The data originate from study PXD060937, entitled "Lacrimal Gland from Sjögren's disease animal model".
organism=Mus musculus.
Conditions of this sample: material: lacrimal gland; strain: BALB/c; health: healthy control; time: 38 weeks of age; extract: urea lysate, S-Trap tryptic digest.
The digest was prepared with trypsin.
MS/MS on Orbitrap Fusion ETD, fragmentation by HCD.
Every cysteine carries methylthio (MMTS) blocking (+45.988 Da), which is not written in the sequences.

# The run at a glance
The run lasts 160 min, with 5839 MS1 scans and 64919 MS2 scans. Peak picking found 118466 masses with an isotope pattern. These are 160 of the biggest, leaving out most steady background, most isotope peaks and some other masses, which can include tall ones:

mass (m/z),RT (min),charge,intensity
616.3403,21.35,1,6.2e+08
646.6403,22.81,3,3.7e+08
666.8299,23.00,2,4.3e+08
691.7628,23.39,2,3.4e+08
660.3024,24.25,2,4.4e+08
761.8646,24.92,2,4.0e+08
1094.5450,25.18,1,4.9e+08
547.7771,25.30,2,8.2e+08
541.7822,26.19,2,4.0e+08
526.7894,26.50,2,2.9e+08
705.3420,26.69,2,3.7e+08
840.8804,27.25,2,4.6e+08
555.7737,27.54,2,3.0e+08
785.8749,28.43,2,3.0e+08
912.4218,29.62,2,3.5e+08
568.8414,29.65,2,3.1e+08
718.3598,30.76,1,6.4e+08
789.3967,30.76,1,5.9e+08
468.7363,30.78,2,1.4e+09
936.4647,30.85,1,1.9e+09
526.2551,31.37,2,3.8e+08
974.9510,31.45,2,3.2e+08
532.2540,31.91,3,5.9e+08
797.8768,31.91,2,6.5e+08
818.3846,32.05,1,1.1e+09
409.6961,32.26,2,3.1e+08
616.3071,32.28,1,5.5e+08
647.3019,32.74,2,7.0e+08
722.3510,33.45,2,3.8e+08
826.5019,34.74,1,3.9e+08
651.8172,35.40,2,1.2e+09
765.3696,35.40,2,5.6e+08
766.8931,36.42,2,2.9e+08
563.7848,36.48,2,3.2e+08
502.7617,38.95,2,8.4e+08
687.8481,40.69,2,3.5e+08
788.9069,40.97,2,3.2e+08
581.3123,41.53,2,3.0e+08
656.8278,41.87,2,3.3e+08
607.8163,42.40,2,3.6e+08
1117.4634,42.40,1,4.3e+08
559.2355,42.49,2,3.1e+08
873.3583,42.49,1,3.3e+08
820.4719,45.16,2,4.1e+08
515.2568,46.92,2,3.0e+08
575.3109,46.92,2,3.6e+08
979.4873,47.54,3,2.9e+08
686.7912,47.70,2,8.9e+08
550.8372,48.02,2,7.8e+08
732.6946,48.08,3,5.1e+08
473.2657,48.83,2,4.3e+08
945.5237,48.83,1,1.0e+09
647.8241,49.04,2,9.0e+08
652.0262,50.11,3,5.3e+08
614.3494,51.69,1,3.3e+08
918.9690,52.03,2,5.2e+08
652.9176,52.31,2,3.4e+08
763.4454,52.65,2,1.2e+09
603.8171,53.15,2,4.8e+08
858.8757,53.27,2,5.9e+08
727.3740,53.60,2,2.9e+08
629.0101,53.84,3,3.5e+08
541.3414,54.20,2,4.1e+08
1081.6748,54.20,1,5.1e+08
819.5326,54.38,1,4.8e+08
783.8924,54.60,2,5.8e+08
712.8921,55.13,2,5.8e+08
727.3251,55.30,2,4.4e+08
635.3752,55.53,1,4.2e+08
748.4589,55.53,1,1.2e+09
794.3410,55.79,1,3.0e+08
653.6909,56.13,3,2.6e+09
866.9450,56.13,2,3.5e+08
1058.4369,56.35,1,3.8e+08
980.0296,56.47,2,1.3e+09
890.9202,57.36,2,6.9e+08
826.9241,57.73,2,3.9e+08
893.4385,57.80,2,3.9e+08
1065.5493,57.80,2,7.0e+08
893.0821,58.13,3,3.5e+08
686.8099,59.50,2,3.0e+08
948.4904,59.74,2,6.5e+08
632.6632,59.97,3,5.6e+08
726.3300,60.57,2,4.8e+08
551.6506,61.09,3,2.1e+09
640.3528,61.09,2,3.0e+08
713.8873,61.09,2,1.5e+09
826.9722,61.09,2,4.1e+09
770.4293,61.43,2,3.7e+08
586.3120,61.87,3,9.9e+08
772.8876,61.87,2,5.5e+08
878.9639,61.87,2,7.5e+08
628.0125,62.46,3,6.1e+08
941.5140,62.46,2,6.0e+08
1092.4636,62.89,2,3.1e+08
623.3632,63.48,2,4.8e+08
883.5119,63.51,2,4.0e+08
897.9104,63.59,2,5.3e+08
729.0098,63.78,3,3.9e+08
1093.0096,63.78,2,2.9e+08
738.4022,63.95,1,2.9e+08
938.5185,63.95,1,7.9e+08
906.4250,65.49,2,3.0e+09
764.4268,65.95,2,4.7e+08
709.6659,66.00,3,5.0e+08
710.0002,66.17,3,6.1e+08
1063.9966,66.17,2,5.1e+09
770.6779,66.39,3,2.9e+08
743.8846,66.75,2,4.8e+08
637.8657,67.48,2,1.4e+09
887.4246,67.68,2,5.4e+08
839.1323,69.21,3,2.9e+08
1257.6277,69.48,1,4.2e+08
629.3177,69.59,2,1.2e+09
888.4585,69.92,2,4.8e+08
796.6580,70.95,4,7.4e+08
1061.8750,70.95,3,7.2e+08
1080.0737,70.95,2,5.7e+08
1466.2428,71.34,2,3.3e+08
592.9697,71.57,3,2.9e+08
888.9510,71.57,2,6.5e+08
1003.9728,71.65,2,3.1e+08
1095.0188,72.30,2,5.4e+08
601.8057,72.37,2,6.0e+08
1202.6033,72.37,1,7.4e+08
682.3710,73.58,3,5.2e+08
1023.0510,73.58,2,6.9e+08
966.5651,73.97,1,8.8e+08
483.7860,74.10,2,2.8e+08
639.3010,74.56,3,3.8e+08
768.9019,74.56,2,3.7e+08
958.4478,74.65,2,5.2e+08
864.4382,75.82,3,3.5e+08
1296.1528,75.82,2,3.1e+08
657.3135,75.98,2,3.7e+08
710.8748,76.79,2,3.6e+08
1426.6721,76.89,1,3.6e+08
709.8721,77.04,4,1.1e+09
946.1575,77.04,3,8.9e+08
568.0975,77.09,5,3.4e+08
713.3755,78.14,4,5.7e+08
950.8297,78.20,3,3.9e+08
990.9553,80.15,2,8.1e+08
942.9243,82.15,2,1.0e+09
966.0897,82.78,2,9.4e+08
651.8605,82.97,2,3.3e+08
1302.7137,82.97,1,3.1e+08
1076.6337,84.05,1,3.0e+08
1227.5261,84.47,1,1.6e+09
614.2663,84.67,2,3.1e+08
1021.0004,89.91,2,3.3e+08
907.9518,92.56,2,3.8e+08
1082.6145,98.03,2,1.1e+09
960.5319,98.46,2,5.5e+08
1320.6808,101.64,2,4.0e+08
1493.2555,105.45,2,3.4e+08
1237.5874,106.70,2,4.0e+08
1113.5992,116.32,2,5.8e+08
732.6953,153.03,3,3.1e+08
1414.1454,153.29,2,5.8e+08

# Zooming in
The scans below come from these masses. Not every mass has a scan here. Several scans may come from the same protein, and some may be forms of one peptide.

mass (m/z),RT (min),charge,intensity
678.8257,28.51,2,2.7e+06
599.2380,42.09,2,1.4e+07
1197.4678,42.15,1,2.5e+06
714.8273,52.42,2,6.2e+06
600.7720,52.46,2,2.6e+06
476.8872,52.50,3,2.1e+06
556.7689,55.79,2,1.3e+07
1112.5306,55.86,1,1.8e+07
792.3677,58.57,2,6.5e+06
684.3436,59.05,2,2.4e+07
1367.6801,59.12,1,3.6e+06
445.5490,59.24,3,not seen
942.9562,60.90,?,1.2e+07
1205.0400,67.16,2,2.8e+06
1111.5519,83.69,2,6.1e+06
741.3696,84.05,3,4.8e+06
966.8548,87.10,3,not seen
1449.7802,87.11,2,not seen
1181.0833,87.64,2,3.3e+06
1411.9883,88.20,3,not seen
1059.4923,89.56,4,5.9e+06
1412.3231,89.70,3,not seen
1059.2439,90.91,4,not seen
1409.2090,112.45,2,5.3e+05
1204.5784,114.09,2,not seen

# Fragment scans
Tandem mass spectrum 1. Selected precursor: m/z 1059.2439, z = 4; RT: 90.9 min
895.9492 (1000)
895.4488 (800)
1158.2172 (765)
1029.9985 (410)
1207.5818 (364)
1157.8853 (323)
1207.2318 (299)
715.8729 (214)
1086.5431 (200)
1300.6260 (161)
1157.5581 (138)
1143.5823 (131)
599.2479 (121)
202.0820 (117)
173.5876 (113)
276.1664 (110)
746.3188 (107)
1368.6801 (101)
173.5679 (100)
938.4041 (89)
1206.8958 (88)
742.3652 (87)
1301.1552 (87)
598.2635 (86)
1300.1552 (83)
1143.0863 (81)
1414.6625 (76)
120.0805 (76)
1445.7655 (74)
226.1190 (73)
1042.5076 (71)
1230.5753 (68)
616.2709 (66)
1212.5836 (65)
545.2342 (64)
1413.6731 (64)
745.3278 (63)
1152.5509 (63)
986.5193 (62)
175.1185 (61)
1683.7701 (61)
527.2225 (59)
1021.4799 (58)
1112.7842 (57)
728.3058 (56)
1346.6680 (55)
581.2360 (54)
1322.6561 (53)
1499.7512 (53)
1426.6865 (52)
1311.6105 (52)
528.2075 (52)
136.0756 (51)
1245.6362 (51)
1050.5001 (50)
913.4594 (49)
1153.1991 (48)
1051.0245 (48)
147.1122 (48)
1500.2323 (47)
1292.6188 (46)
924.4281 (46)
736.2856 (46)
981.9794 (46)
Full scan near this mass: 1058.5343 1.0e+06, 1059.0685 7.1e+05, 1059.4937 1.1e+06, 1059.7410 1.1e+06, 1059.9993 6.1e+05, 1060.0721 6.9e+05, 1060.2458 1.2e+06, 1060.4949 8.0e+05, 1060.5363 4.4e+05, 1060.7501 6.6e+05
Call: SNTGGQAFPQCVFDHWQILPGDPFDNSSRPSQVVAETR, probability 90%
From: Elongation factor 2 (Eef2, P58252)
Matched peaks: y1 = 175.12; y2 = 276.17; y9 = 986.52; y13 2+ = 715.87; y16 2+ = 895.45; y19 2+ = 1030.00; y20 2+ = 1086.54; y21 2+ = 1143.09; y23 2+ = 1300.16; y24 2+ = 1368.68; y26 2+ = 1499.75; y30 3+ = 1157.89; y31 3+ = 1206.90; y32 3+ = 1230.58; b2 = 202.08; b6 = 545.23; b7 = 616.27; y19-NH3 2+ = 1021.48; b6-H2O = 527.22; b6-NH3 = 528.21; b7-H2O = 598.26; b7-NH3 = 599.25; b8-H2O = 745.33; b8-NH3 = 746.32; PQ internal = 226.12; PQCVFD internal = 736.29; imm. F = 120.08; y16 2+ 13C = 895.95; y21 2+ 13C = 1143.58; y30 3+ 13C = 1158.22; y31 3+ 13C = 1207.23

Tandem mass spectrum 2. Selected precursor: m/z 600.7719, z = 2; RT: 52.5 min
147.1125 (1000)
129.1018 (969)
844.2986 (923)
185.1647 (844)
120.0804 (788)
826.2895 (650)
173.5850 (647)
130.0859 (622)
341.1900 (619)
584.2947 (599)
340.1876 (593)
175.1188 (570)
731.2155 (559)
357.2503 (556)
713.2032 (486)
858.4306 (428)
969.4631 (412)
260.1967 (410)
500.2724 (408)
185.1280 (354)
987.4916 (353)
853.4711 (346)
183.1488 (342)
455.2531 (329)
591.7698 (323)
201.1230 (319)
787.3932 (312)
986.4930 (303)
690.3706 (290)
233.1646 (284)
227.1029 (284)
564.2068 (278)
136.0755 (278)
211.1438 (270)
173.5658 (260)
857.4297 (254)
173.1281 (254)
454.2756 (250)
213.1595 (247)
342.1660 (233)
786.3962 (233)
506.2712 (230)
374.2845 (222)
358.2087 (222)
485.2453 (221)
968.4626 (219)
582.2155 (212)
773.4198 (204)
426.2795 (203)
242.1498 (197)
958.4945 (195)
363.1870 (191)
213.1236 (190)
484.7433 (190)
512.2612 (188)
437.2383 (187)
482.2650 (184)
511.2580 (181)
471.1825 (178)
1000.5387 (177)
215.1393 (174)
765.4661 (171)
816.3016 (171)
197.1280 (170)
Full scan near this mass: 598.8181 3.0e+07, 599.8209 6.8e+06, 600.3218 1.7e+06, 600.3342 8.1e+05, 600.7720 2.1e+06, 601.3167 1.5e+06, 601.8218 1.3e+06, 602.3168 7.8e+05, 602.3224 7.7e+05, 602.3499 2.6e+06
Call: EEDHACIPIK, probability 99%
From: Elongation factor 2 (Eef2, P58252)
Matched peaks: y1 = 147.11; y2 = 260.20; y3 = 357.25; y6 = 690.37; b5 = 582.22; b6 = 731.22; b7 = 844.30; b8 2+ = 471.18; y1-H2O = 129.10; y1-NH3 = 130.09; b5-H2O = 564.21; b6-H2O = 713.20; b7-H2O = 826.29; a7 = 816.30; p-H2O 2+ = 591.77

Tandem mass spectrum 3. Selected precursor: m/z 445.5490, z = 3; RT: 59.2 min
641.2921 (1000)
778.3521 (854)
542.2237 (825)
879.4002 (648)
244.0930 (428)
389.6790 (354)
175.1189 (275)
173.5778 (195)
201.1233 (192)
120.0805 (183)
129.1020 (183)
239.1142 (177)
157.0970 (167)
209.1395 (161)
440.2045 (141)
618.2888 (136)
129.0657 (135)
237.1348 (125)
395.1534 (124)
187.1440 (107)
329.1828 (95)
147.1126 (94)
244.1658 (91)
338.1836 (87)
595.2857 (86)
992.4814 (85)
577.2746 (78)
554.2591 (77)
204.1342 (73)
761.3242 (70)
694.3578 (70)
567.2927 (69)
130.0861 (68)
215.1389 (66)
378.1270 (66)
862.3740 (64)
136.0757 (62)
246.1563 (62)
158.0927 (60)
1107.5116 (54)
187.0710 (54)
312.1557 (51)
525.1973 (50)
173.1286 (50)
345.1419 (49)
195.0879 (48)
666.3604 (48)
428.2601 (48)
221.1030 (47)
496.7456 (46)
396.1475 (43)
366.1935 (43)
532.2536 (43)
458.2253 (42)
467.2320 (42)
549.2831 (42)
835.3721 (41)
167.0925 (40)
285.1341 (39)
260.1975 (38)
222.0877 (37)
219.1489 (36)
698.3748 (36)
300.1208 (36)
Call: VGADLTHVFCAR, probability 99%
From: ATP-dependent (S)-NAD(P)H-hydrate dehydratase (Naxd, Q9CZ42)
Matched peaks: y1 = 175.12; y2 = 246.16; y3 = 395.15; y4 = 542.22; y5 = 641.29; y6 = 778.35; y6 2+ = 389.68; y7 = 879.40; y7 2+ = 440.20; y8 = 992.48; y8 2+ = 496.75; y9 = 1107.51; y9 2+ = 554.26; y11 2+ = 618.29; b2 = 157.10; b7 = 694.36; y1-NH3 = 158.09; y3-NH3 = 378.13; y4-NH3 = 525.20; y6-NH3 = 761.32; y7-NH3 = 862.37; a2 = 129.10; a7 = 666.36; GA internal = 129.07; AD internal = 187.07; LT-CO internal = 187.14; HV-CO internal = 209.14; LT internal = 215.14; TH-H2O internal = 221.10; HV internal = 237.13; TH internal = 239.11; GAD internal = 244.09; THV internal = 338.18; imm. F = 120.08

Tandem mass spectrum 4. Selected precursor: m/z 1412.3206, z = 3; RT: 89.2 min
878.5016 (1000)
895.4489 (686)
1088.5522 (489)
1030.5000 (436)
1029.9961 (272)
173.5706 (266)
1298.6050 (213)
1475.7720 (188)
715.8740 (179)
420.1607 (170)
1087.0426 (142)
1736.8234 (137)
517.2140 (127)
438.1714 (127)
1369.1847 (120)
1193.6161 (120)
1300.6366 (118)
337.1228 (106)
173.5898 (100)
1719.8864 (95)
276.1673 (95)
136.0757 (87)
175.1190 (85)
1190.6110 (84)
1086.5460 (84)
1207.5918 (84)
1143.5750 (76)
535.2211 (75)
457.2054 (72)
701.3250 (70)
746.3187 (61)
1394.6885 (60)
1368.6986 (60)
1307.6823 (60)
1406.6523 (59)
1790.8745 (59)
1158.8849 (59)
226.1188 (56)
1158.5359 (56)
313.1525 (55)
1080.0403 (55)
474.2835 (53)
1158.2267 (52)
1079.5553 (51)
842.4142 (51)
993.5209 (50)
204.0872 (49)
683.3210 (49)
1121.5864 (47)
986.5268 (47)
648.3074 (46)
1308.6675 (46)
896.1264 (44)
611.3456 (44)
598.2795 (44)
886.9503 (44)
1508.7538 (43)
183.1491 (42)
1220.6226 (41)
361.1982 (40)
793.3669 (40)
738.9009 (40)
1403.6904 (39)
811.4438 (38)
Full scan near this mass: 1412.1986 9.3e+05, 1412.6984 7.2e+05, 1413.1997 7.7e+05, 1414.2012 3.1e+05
Call: SNTGGQAFPQCVFDHWQ[+0.9840]ILPGDPFDNSSRPSQVVAETR, probability 35%; else SNTGGQAFPQCVFDHWQILPGDPFDNSSRPSQVVAETR via the M+1 peak, probability 10%; else something unlisted, probability 55%
The 1 Da shift has two readings: isotope or deamidation.
From: Elongation factor 2 (Eef2, P58252), if the peptide is right
Matched peaks, assuming the first: y1 = 175.12; y2 = 276.17; y9 = 986.53; y13 2+ = 715.87; y16 2+ = 895.45; y19 2+ = 1030.00; y20 2+ = 1086.55; y22 2+ = 1207.59; y23 2+ = 1300.64; y24 2+ = 1369.18; y30 2+ = 1736.82; b8-NH3 = 746.32; p-NH3 3+ = 1406.65; PSQ internal = 313.15; y19 2+ 13C = 1030.50; y20 2+ 13C = 1087.04

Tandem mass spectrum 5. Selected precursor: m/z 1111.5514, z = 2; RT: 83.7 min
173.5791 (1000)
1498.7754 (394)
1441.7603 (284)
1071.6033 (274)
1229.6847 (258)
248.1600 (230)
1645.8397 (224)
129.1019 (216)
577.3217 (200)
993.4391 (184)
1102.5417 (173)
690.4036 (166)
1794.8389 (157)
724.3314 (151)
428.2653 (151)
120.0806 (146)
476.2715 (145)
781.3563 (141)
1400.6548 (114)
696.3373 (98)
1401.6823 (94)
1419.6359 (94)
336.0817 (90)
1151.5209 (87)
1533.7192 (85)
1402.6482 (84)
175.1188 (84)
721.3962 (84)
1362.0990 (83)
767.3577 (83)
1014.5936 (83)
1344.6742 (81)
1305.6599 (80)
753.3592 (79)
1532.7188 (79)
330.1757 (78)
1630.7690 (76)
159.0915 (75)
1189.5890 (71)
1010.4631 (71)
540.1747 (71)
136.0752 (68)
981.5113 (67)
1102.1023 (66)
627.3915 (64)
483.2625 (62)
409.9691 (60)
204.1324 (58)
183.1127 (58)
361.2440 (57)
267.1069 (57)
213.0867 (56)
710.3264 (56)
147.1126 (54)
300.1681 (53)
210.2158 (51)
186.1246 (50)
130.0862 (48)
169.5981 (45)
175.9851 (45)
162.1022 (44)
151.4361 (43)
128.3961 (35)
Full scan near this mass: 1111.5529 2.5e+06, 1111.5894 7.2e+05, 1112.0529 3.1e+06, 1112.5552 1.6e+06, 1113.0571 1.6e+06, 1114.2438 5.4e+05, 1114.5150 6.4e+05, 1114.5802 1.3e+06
Call: KIWCFGPDGTGPNILTDITK, probability 99%
From: Elongation factor 2 (Eef2, P58252)
Matched peaks: y1 = 147.11; y2 = 248.16; y3 = 361.24; y4 = 476.27; y5 = 577.32; y6 = 690.40; y9 = 1014.59; y10 = 1071.60; y12 = 1229.68; y13 = 1344.67; y14 = 1441.76; y15 = 1498.78; y16 = 1645.84; y17 = 1794.84; b3 = 428.27; b5 = 724.33; b6 = 781.36; b8 = 993.44; b10 = 1151.52; b13 = 1419.64; b13 2+ = 710.33; b14 = 1532.72; y1-H2O = 129.10; y1-NH3 = 130.09; a5 = 696.34; a6 = 753.36; p-H2O 2+ = 1102.54; PD internal = 213.09; IW internal = 300.17; WC internal = 336.08; WCFG internal = 540.17; imm. F = 120.08; imm. W = 159.09; b14 13C = 1533.72

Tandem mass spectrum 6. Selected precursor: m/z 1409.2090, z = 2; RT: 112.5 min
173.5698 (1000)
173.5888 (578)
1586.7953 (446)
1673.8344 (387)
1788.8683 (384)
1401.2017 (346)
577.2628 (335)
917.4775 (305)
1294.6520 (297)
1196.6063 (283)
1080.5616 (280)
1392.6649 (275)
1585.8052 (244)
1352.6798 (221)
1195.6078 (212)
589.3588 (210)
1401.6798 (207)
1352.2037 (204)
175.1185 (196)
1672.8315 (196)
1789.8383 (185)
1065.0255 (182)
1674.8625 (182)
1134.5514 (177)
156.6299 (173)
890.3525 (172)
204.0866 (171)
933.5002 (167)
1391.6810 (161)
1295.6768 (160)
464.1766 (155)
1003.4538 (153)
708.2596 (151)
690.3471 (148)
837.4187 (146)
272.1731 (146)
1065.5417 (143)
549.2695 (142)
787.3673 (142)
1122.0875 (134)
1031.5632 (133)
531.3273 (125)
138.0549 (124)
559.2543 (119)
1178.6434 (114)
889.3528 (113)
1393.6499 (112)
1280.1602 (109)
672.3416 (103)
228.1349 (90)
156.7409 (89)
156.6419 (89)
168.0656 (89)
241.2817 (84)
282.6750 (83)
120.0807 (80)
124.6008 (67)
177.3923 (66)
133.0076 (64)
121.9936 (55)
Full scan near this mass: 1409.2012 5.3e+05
Call: DGSGFLINLIDSPGHVDFSSEVTAALR, probability 90%
From: Elongation factor 2 (Eef2, P58252)
Matched peaks: y1 = 175.12; y5 = 531.33; y9 = 933.50; y10 = 1080.56; y11 = 1195.61; y12 = 1294.65; y15 = 1585.81; y16 = 1672.83; b5 = 464.18; b6 = 577.26; b7 = 690.35; b9 = 917.48; b6-H2O = 559.25; b7-H2O = 672.34; b8-NH3 = 787.37; a6 = 549.27; imm. F = 120.08; y11 13C = 1196.61; y15 13C = 1586.80; y16 13C = 1673.83

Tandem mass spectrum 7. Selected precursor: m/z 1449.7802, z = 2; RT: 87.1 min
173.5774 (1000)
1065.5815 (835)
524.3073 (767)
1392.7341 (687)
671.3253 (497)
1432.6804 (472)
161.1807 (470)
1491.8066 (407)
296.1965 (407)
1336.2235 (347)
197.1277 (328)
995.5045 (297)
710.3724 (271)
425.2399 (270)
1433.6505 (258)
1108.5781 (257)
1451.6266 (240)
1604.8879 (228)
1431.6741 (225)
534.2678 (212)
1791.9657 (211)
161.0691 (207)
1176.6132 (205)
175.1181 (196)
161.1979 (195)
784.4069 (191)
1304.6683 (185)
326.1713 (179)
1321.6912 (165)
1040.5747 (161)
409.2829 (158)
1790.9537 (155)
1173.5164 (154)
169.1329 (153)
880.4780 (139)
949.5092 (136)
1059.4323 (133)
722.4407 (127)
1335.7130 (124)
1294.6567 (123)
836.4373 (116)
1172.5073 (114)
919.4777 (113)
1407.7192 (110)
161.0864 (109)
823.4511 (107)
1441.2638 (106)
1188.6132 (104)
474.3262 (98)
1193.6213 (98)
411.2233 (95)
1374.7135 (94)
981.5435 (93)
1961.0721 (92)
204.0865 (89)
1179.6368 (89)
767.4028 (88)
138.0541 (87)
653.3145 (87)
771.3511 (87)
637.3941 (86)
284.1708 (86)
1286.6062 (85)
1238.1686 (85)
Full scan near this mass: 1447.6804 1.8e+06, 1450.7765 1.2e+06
Call: DIPVVIDADGLWLVAQQPALIHSYHK, probability 99%
From: ATP-dependent (S)-NAD(P)H-hydrate dehydratase (Naxd, Q9CZ42)
Matched peaks: y2 = 284.17; y4 = 534.27; y5 = 671.33; y6 = 784.41; y9 = 1065.58; y10 = 1193.62; y11 = 1321.69; y12 = 1392.73; y13 = 1491.81; y14 = 1604.89; y15 = 1790.95; y17 = 1961.07; y24 2+ = 1335.71; b3 = 326.17; b4 = 425.24; b5 = 524.31; b6 = 637.39; b8 = 823.45; b10 = 995.50; b11 = 1108.58; b12 = 1294.66; y5-H2O = 653.31; y7-NH3 = 880.48; y10-NH3 = 1176.61; y11-NH3 = 1304.67; y12-H2O = 1374.71; p-NH3 2+ = 1441.26; PV-CO internal = 169.13; PV internal = 197.13; PVV internal = 296.20; IPVV internal = 409.28; y24 2+ 13C = 1336.22; y15 13C = 1791.97

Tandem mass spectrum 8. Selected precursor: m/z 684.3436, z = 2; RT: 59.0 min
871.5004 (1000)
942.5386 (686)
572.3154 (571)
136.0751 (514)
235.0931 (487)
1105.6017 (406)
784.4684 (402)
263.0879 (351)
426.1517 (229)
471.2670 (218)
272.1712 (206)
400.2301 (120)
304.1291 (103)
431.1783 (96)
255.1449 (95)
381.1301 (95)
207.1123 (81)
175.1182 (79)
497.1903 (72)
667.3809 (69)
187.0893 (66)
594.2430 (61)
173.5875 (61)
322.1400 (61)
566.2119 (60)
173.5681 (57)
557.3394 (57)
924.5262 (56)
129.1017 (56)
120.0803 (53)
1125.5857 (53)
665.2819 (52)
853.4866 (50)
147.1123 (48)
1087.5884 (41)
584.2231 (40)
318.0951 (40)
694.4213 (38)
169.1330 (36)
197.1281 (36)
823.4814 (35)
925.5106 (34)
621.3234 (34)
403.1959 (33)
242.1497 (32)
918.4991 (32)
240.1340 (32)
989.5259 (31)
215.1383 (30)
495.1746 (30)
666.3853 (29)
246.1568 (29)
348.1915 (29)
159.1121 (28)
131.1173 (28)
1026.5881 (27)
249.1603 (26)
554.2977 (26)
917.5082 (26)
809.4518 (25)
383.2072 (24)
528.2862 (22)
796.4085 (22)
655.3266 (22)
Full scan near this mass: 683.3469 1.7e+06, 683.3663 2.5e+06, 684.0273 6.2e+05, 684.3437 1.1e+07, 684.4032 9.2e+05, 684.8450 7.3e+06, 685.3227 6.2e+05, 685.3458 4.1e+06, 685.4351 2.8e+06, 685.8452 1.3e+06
Call: CLYASVLTAQPR, probability 99%
From: Elongation factor 2 (Eef2, P58252)
Matched peaks: y1 = 175.12; y2 = 272.17; y3 = 400.23; y4 = 471.27; y5 = 572.32; y7 = 784.47; y8 = 871.50; y9 = 942.54; y10 = 1105.60; b2 = 263.09; b3 = 426.15; b4 = 497.19; b5 = 584.22; y2-NH3 = 255.14; y3-NH3 = 383.21; y8-H2O = 853.49; y9-H2O = 924.53; y9-NH3 = 925.51; y10-H2O = 1087.59; b5-H2O = 566.21; b6-H2O = 665.28; a2 = 235.09; LT-H2O internal = 197.13; LT internal = 215.14; YAS-H2O internal = 304.13; YAS internal = 322.14; LYA internal = 348.19; imm. Y = 136.08

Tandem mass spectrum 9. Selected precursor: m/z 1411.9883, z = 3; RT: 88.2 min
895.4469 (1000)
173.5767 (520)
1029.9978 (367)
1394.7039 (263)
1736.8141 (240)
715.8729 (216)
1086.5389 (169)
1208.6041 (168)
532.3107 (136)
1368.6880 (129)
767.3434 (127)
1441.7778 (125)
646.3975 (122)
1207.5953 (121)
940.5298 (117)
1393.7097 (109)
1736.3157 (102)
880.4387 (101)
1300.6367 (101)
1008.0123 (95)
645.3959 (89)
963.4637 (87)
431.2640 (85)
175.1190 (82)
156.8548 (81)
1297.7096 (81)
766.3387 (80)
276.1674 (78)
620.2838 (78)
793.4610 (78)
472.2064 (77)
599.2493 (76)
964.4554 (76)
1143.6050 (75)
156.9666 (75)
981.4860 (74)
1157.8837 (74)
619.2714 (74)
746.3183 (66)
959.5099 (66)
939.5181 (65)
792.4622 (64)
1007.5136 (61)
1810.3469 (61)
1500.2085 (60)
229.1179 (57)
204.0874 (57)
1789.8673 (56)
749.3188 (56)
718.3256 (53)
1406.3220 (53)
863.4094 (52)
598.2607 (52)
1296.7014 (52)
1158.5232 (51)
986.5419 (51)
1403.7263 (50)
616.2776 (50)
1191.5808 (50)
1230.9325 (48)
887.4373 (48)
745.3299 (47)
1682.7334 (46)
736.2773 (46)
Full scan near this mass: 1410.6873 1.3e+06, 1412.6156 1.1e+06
Same neutral mass as scan 1, in a different charge state, but 3 min earlier. The peaks in common include that scan's b7, y1, y2, y13 2+, y16 2+, y19 2+, y20 2+ and y24 2+.
Call: SNTGGQAFPQCVFDHWQILPGDPFDNSSRPSQVVAETR, probability 90%
From: Elongation factor 2 (Eef2, P58252)
Matched peaks: y1 = 175.12; y2 = 276.17; y13 2+ = 715.87; y16 2+ = 895.45; y19 2+ = 1030.00; y20 2+ = 1086.54; y24 2+ = 1368.69; y30 2+ = 1736.32; b7 = 616.28; b7-H2O = 598.26; b7-NH3 = 599.25; b8-H2O = 745.33; b8-NH3 = 746.32; p-NH3 3+ = 1406.32; PQCVFD internal = 736.28; y30 2+ 13C = 1736.81

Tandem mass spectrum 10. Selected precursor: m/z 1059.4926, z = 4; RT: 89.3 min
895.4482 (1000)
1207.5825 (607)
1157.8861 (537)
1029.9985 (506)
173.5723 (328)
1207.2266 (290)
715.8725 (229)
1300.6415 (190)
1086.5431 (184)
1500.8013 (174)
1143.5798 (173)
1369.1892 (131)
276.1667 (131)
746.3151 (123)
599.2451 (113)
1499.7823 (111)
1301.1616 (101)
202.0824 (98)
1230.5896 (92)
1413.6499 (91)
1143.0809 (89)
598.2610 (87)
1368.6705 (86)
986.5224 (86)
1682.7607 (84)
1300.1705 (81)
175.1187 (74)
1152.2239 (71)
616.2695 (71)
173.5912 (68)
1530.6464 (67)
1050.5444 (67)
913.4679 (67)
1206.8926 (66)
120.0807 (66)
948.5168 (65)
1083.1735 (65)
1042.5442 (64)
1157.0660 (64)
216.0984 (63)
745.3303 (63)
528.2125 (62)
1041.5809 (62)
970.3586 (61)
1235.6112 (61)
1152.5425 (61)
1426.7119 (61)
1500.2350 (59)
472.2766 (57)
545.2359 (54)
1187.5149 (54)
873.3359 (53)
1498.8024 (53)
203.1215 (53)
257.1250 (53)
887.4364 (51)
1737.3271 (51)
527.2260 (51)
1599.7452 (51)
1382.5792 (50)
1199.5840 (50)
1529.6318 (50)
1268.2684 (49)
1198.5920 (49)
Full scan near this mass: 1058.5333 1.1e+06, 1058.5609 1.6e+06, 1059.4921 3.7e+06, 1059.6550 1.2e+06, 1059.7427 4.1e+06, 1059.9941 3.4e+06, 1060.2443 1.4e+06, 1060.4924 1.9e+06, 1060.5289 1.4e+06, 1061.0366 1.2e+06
Call: SNTGGQAFPQCVFDHWQILPGDPFDNSSRPSQVVAETR via the M+1 peak, probability 80%; else SNTGGQAFPQCVFDHWQ[+0.9840]ILPGDPFDNSSRPSQVVAETR, probability 10%
The 1 Da shift has two readings: isotope or deamidation.
From: Elongation factor 2 (Eef2, P58252)
Matched peaks, assuming the first: y1 = 175.12; y2 = 276.17; y9 = 986.52; y13 2+ = 715.87; y16 2+ = 895.45; y19 2+ = 1030.00; y20 2+ = 1086.54; y21 2+ = 1143.08; y23 2+ = 1300.17; y24 2+ = 1368.67; y30 3+ = 1157.89; y31 3+ = 1206.89; y32 3+ = 1230.59; b2 = 202.08; b6 = 545.24; b7 = 616.27; b32 3+ = 1187.51; y22-NH3 2+ = 1198.59; b6-H2O = 527.23; b6-NH3 = 528.21; b7-H2O = 598.26; b7-NH3 = 599.25; b8-H2O = 745.33; b8-NH3 = 746.32; NT internal = 216.10; GQA internal = 257.13; imm. F = 120.08; y21 2+ 13C = 1143.58; y31 3+ 13C = 1207.23

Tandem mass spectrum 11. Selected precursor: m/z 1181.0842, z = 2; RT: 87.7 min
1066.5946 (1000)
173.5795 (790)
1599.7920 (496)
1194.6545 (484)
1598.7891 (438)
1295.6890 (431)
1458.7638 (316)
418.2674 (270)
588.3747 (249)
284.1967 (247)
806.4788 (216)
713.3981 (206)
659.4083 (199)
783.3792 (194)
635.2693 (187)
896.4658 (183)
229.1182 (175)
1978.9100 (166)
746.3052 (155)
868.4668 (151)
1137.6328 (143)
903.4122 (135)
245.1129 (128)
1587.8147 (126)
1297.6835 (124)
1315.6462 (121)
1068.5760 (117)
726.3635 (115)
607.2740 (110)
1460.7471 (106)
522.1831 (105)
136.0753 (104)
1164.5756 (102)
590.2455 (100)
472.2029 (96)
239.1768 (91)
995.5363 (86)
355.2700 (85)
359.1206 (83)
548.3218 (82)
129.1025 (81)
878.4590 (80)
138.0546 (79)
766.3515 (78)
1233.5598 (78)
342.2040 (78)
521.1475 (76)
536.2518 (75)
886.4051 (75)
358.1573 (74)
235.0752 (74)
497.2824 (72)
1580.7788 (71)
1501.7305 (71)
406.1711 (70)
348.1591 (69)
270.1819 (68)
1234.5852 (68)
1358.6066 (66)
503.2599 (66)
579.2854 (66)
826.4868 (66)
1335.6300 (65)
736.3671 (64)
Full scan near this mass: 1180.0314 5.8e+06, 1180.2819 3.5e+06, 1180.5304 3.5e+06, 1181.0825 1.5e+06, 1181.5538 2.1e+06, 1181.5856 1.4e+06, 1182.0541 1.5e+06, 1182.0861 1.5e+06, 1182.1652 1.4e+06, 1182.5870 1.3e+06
Call: IGIVGGCQEYTGAPYFAGISALK, probability 99%
From: ATP-dependent (S)-NAD(P)H-hydrate dehydratase (Naxd, Q9CZ42)
Matched peaks: y4 = 418.27; y6 = 588.37; y7 = 659.41; y8 = 806.48; y10 = 1066.59; y11 = 1137.63; y12 = 1194.65; y14 = 1458.76; y15 = 1587.81; y19 = 1978.91; b3 = 284.20; b9 = 903.41; y1-H2O = 129.10; GIV internal = 270.18; PYFAG internal = 536.25; imm. Y = 136.08

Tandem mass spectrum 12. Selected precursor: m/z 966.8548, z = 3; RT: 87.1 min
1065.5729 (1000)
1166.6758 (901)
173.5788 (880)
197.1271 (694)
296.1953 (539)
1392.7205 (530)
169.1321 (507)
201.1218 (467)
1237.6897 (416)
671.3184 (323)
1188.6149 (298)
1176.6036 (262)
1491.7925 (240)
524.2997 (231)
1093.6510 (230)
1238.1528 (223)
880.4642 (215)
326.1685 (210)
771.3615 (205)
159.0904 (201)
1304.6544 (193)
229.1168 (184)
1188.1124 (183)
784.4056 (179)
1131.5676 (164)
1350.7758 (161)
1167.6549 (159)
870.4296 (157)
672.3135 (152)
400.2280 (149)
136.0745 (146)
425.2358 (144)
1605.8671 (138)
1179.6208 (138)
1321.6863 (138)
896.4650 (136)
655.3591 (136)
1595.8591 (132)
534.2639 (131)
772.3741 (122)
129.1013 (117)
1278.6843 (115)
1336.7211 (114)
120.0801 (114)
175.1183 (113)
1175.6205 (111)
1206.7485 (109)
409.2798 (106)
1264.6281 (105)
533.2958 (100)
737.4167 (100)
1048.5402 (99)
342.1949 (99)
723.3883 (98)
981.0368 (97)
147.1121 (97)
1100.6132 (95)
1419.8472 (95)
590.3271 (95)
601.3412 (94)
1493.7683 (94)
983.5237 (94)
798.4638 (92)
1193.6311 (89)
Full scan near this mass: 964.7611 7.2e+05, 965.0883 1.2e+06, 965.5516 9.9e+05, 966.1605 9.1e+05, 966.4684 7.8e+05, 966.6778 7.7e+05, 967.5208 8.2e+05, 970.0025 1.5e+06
The same neutral mass as scan 7, at another charge and at about the same time. Recurring here: scan 7's y4, y5, y6, y9, y10, y11, y12 and y13.
Call: DIPVVIDADGLWLVAQQPALIHSYHK, probability 99%
From: ATP-dependent (S)-NAD(P)H-hydrate dehydratase (Naxd, Q9CZ42)
Matched peaks: y1 = 147.11; y4 = 534.26; y5 = 671.32; y6 = 784.41; y9 = 1065.57; y9 2+ = 533.30; y10 = 1193.63; y11 = 1321.69; y12 = 1392.72; y13 = 1491.79; y17 2+ = 981.04; y20 2+ = 1131.57; y21 2+ = 1188.11; b2 = 229.12; b3 = 326.17; b4 = 425.24; b5 = 524.30; y1-H2O = 129.10; y7-NH3 = 880.46; y9-NH3 = 1048.54; y10-H2O = 1175.62; y10-NH3 = 1176.60; y11-NH3 = 1304.65; y21-NH3 2+ = 1179.62; y23-NH3 2+ = 1278.68; a2 = 201.12; PV-CO internal = 169.13; PV internal = 197.13; PVV internal = 296.20; IPVV internal = 409.28; imm. Y = 136.07; imm. W = 159.09; y21 2+ 13C = 1188.61

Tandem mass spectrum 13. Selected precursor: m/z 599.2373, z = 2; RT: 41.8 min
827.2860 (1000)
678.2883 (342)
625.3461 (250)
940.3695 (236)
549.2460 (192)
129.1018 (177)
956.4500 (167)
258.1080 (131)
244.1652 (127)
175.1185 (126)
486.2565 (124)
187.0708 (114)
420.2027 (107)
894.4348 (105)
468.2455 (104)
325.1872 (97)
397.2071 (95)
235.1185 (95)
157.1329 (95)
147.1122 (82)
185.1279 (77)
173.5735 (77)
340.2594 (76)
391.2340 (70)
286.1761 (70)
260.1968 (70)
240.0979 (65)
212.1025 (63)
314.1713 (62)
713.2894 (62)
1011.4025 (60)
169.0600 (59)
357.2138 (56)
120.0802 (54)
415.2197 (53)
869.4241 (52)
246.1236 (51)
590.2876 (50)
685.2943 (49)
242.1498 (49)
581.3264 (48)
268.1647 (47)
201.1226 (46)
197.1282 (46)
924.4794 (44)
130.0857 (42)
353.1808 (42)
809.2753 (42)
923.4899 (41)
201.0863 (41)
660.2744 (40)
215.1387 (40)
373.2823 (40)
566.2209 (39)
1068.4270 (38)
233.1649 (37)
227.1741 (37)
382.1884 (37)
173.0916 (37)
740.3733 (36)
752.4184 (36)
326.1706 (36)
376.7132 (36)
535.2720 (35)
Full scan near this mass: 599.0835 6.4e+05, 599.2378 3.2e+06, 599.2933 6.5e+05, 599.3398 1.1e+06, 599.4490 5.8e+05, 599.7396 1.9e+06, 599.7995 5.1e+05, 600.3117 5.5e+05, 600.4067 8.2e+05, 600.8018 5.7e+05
Call: EGALCEENMR, probability 99%
From: Elongation factor 2 (Eef2, P58252)
Matched peaks: y1 = 175.12; y3 = 420.20; y4 = 549.25; y5 = 678.29; y6 = 827.29; y7 = 940.37; y8 = 1011.40; y9 = 1068.43; b2 = 187.07; b3 = 258.11; y5-H2O = 660.27; y6-H2O = 809.28; b2-H2O = 169.06; b3-H2O = 240.10; b4-H2O = 353.18; AL-CO internal = 157.13; AL internal = 185.13; GAL internal = 242.15

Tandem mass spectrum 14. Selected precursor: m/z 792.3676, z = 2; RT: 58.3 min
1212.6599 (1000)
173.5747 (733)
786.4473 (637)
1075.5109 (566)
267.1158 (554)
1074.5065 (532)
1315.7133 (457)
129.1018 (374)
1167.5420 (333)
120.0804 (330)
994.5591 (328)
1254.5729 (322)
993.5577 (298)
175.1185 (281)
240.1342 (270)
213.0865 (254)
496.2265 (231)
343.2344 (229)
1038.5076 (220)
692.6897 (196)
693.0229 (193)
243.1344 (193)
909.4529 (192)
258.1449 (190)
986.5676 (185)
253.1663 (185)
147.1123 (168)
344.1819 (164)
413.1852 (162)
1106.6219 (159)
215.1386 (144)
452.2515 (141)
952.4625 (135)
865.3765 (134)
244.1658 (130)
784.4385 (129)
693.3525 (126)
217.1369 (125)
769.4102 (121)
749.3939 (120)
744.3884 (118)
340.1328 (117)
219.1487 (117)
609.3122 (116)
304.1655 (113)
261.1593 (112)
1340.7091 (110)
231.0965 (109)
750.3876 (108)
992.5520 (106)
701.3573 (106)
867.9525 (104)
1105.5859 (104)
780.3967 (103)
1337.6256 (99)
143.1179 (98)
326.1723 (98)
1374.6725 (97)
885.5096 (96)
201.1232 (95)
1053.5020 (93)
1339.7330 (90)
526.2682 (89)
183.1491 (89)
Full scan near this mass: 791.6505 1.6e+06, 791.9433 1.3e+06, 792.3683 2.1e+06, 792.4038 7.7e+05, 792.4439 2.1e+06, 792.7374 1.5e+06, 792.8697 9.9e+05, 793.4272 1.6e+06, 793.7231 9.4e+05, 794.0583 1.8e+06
Call: ETVSEESNVLCLSK, probability 90%
From: Elongation factor 2 (Eef2, P58252)
Matched peaks: y1 = 147.11; y4 = 496.23; y5 = 609.31; y8 = 909.45; y9 = 1038.51; y10 = 1167.54; y11 = 1254.57; b2 = 231.10; y1-H2O = 129.10; b2-H2O = 213.09

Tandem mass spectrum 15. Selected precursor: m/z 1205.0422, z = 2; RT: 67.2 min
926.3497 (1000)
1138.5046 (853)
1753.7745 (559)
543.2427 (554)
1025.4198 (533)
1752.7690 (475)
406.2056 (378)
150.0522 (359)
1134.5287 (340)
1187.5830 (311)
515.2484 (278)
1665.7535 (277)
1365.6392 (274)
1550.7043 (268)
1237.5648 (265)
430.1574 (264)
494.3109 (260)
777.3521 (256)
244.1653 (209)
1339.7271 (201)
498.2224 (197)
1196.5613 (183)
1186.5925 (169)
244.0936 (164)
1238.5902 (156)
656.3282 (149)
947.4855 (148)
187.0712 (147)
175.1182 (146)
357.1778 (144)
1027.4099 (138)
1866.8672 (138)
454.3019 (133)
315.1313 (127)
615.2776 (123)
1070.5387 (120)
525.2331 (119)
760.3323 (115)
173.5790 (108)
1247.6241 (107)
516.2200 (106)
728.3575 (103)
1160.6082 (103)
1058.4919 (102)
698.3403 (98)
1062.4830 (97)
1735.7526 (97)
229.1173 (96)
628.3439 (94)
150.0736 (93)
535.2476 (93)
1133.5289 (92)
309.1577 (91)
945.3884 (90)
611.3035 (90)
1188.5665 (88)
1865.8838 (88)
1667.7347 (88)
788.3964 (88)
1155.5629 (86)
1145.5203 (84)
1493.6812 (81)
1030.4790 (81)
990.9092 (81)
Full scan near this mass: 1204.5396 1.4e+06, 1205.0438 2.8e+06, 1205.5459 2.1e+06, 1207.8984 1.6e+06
Call: GEQDLISN[+0.9840]GQQVLVCNQEGSSR via the M+1 peak, probability 90%
From: ATP-dependent (S)-NAD(P)H-hydrate dehydratase (Naxd, Q9CZ42)
Matched peaks: y1 = 175.12; y4 = 406.21; y5 = 535.25; y7 = 777.35; y8 = 926.35; y9 = 1025.42; y10 = 1138.50; y11 = 1237.56; y12 = 1365.64; y13 = 1493.68; y14 = 1550.70; y15 = 1665.75; y16 = 1752.77; b2 = 187.07; b3 = 315.13; b4 = 430.16; b5 = 543.24; b6 = 656.33; y7-NH3 = 760.33; y16-NH3 = 1735.75; b5-H2O = 525.23; a5 = 515.25; DL internal = 229.12; QD internal = 244.09; QDL internal = 357.18; y16 13C = 1753.77

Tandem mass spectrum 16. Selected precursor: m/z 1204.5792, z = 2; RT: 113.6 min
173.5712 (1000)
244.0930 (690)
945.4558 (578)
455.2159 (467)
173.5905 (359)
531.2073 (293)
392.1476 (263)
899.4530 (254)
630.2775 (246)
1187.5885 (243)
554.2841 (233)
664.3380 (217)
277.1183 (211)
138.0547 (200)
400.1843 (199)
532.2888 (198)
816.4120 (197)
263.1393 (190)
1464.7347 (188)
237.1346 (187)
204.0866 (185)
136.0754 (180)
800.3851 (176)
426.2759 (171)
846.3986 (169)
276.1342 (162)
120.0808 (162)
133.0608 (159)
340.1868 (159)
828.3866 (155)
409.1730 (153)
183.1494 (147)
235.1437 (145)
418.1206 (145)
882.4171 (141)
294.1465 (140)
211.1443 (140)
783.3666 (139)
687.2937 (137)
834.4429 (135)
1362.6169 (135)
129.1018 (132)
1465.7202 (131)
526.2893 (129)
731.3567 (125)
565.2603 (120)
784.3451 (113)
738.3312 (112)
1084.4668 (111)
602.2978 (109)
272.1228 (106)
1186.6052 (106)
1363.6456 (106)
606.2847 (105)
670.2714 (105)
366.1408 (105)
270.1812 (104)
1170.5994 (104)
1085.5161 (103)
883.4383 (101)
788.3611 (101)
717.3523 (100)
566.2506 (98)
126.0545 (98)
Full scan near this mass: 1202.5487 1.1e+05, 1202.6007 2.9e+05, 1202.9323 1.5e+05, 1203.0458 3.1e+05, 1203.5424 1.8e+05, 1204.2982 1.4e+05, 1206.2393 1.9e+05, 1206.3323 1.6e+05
Call: YVEPIEDVPCGNIVGLVGVDQF, probability 90%
From: Elongation factor 2 (Eef2, P58252)
Matched peaks: y2 = 294.15; y3 = 409.17; y5 = 565.26; y6 = 664.34; y8 = 834.44; b2 = 263.14; b6 = 731.36; b7 = 846.40; b8 = 945.46; y2-H2O = 276.13; y2-NH3 = 277.12; y3-NH3 = 392.15; y8-H2O = 816.41; b7-H2O = 828.39; a2 = 235.14; IVG internal = 270.18; GVD internal = 272.12; EPI internal = 340.19; GVDQ internal = 400.18; PCGN internal = 418.12; PIED internal = 455.22; PCGNI internal = 531.21; PIEDV internal = 554.28; PCGNIV internal = 630.28; imm. F = 120.08; imm. Y = 136.08

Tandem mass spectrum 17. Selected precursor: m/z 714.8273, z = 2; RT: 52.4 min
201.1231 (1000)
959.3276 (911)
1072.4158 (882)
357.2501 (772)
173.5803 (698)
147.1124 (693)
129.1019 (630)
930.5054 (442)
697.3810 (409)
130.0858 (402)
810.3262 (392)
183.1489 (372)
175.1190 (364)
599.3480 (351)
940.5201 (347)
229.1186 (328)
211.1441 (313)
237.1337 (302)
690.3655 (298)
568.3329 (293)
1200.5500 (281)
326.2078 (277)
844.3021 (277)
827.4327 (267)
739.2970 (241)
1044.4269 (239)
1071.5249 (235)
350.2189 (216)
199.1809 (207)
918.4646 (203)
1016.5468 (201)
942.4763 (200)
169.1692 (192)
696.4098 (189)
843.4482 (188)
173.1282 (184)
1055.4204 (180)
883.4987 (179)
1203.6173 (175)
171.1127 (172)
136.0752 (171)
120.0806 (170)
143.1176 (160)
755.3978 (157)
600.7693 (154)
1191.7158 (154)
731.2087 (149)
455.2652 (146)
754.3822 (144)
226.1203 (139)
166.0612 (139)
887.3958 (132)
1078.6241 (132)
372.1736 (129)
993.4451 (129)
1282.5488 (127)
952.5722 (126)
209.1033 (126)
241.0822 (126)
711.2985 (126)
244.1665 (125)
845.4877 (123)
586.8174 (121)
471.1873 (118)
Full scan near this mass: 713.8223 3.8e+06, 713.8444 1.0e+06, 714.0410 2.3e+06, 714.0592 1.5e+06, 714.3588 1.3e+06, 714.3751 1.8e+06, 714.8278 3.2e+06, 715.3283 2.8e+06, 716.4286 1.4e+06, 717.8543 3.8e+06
Against scan 2, the neutral mass is about 228.11 Da heavier. Recurring here: scan 2's y1, y3 and y6. Moved by the same mass: scan 2's b5 to 810.33 (b7 here), b6 to 959.33 (b8 here), b7 to 1072.42 (b9 here).
Call: DLEEDHACIPIK, probability 99%
From: Elongation factor 2 (Eef2, P58252)
Matched peaks: y1 = 147.11; y3 = 357.25; y6 = 690.37; y7 = 827.43; y10 = 1200.55; y10 2+ = 600.77; b2 = 229.12; b6 = 739.30; b7 = 810.33; b8 = 959.33; b9 = 1072.42; b11 = 1282.55; y1-H2O = 129.10; y1-NH3 = 130.09; a2 = 201.12; a6 = 711.30; HACI internal = 471.19

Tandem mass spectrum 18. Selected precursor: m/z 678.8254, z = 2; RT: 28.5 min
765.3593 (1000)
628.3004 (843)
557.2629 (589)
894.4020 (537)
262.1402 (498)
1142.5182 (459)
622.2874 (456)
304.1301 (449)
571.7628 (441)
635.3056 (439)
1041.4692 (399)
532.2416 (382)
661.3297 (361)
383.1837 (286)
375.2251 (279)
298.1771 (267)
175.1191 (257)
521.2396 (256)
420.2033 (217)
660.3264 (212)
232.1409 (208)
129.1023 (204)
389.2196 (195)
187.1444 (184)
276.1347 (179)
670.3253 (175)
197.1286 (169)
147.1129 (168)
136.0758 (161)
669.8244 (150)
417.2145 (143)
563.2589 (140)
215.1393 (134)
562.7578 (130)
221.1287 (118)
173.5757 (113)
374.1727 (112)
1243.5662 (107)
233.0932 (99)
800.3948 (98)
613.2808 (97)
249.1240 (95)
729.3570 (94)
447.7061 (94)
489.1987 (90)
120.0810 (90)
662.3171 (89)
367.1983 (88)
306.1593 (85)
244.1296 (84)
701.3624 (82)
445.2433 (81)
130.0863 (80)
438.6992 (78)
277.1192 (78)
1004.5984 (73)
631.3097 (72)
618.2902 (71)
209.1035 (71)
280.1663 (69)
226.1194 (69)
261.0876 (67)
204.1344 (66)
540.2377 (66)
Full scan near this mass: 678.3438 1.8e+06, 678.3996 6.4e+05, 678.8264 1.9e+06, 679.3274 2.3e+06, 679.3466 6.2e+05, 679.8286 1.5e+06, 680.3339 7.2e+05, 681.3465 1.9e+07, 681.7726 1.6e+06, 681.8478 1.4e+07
Call: ITTFEHAHNMR, probability 99%
From: Elongation factor 2 (Eef2, P58252)
Matched peaks: y1 = 175.12; y2 = 306.16; y3 = 420.20; y4 = 557.26; y5 = 628.30; y6 = 765.36; y6 2+ = 383.18; y7 = 894.40; y7 2+ = 447.71; y8 = 1041.47; y8 2+ = 521.24; y9 = 1142.52; y9 2+ = 571.76; y10 = 1243.57; y10 2+ = 622.29; b2 = 215.14; b6 = 729.36; b7 = 800.39; y4-NH3 = 540.24; y7-H2O 2+ = 438.70; y9-H2O 2+ = 562.76; y10-H2O 2+ = 613.28; b2-H2O = 197.13; b3-H2O = 298.18; b4-H2O = 445.24; a2 = 187.14; a6 = 701.36; p-H2O 2+ = 669.82; HA internal = 209.10; TF-CO internal = 221.13; TF internal = 249.12; FE internal = 277.12; imm. F = 120.08; y9-H2O 2+ 13C = 563.26; p-H2O 2+ 13C = 670.33

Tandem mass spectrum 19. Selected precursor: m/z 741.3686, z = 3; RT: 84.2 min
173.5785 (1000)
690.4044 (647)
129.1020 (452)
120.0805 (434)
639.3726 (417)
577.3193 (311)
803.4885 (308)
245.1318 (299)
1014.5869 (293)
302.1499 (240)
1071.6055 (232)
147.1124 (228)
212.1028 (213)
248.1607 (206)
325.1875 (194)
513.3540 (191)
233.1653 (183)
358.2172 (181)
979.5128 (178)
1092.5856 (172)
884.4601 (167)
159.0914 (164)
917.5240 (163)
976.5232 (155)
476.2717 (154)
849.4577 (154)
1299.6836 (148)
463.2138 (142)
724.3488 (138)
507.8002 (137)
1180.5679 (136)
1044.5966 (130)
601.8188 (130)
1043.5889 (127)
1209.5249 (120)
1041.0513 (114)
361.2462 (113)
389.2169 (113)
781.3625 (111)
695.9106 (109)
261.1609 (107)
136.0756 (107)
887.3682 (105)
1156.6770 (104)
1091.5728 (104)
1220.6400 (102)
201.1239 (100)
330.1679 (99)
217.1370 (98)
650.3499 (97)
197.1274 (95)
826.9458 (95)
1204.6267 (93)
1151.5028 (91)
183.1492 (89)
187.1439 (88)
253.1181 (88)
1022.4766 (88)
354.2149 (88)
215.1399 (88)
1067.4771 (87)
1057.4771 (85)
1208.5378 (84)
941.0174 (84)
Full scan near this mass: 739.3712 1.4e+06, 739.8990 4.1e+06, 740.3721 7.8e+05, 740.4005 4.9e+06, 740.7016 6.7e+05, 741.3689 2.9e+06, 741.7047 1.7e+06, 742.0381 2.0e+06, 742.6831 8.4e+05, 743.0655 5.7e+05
The same neutral mass as scan 5, in a different charge state. Shared peaks include scan 5's y1, y2, y3, y4, y5, y6, y9 and y10.
Call: KIWCFGPDGTGPNILTDITK, probability 99%
From: Elongation factor 2 (Eef2, P58252)
Matched peaks: y1 = 147.11; y2 = 248.16; y3 = 361.25; y4 = 476.27; y5 = 577.32; y6 = 690.40; y7 = 803.49; y8 = 917.52; y9 = 1014.59; y9 2+ = 507.80; y10 = 1071.61; b6 = 781.36; b10 = 1151.50; b11 = 1208.54; y1-H2O = 129.10; FGP internal = 302.15; PNI internal = 325.19; LTD internal = 330.17; imm. F = 120.08; imm. W = 159.09

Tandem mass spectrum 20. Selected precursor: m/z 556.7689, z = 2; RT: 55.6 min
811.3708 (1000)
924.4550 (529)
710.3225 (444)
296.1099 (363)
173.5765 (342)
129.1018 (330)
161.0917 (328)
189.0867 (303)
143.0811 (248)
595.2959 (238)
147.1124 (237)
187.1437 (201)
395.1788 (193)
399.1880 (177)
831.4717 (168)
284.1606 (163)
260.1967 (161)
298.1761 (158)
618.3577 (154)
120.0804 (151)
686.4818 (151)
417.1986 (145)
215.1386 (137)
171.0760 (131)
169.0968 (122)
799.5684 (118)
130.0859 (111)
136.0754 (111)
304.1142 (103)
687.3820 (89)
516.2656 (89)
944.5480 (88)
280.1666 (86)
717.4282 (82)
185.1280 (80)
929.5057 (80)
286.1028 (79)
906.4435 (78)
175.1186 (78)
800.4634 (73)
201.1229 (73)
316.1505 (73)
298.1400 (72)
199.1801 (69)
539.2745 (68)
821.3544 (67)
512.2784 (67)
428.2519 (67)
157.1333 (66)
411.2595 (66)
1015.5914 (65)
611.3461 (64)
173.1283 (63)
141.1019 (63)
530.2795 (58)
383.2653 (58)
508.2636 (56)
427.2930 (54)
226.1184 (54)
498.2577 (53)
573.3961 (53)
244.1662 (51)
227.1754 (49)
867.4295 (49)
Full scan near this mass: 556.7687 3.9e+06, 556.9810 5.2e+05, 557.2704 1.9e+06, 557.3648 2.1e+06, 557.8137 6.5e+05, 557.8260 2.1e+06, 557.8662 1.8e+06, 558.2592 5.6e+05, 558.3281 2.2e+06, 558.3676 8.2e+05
Call: STLTDSLVCK, probability 99%
From: Elongation factor 2 (Eef2, P58252)
Matched peaks: y1 = 147.11; y2 = 296.11; y3 = 395.18; y4 = 508.26; y5 = 595.30; y6 = 710.32; y7 = 811.37; y8 = 924.46; b2 = 189.09; y1-H2O = 129.10; y1-NH3 = 130.09; y8-H2O = 906.44; b2-H2O = 171.08; b3-H2O = 284.16; a2 = 161.09; SL-CO internal = 173.13; TL-CO internal = 187.14; SL internal = 201.12; TL internal = 215.14; TDS-H2O internal = 286.10; DSL-H2O internal = 298.14; TDS internal = 304.11; DSL internal = 316.15; LTDS internal = 417.20

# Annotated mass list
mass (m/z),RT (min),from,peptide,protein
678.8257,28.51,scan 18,ITTFEHAHNMR,Eef2
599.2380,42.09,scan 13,EGALCEENMR,Eef2
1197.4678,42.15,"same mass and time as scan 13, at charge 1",EGALCEENMR,Eef2
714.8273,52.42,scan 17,DLEEDHACIPIK,Eef2
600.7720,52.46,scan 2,EEDHACIPIK,Eef2
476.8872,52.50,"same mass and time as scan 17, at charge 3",DLEEDHACIPIK,Eef2
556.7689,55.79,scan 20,STLTDSLVCK,Eef2
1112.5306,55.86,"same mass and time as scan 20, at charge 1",STLTDSLVCK,Eef2
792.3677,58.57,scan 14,ETVSEESNVLCLSK,Eef2
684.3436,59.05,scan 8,CLYASVLTAQPR,Eef2
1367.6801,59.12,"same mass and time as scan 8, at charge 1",CLYASVLTAQPR,Eef2
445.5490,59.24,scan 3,VGADLTHVFCAR,Naxd
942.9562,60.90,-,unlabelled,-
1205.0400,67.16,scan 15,GEQDLISN[+0.9840]GQQVLVCNQEGSSR via the M+1 peak,Naxd
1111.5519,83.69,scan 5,KIWCFGPDGTGPNILTDITK,Eef2
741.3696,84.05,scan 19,KIWCFGPDGTGPNILTDITK,Eef2
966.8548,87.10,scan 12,DIPVVIDADGLWLVAQQPALIHSYHK,Naxd
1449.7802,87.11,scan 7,DIPVVIDADGLWLVAQQPALIHSYHK,Naxd
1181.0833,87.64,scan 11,IGIVGGCQEYTGAPYFAGISALK,Naxd
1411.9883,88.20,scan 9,SNTGGQAFPQCVFDHWQILPGDPFDNSSRPSQVVAETR,Eef2
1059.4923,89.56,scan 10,SNTGGQAFPQCVFDHWQILPGDPFDNSSRPSQVVAETR via the M+1 peak (uncertain),Eef2
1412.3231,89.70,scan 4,SNTGGQAFPQCVFDHWQ[+0.9840]ILPGDPFDNSSRPSQVVAETR (only a guess),"Eef2, if the peptide is right"
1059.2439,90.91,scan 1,SNTGGQAFPQCVFDHWQILPGDPFDNSSRPSQVVAETR,Eef2
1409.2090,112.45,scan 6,DGSGFLINLIDSPGHVDFSSEVTAALR,Eef2
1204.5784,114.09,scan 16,YVEPIEDVPCGNIVGLVGVDQF,Eef2

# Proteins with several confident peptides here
- Scans 1, 2, 5, 6, 8, 9, 10, 13, 14, 16, 17, 18, 19 and 20: 11 peptides of Elongation factor 2 (Eef2, P58252). These scans cover residues 33-42, 94-120, 457-478, 485-495, 560-571, 581-594, 648-667, 689-698, 728-739 and 802-839 of its 858 residues. Scan 4 may belong here too.
- Scans 3, 7, 11, 12 and 15: 4 peptides of ATP-dependent (S)-NAD(P)H-hydrate dehydratase (Naxd, Q9CZ42). These scans cover residues 72-106, 171-196 and 243-264 of its 343 residues.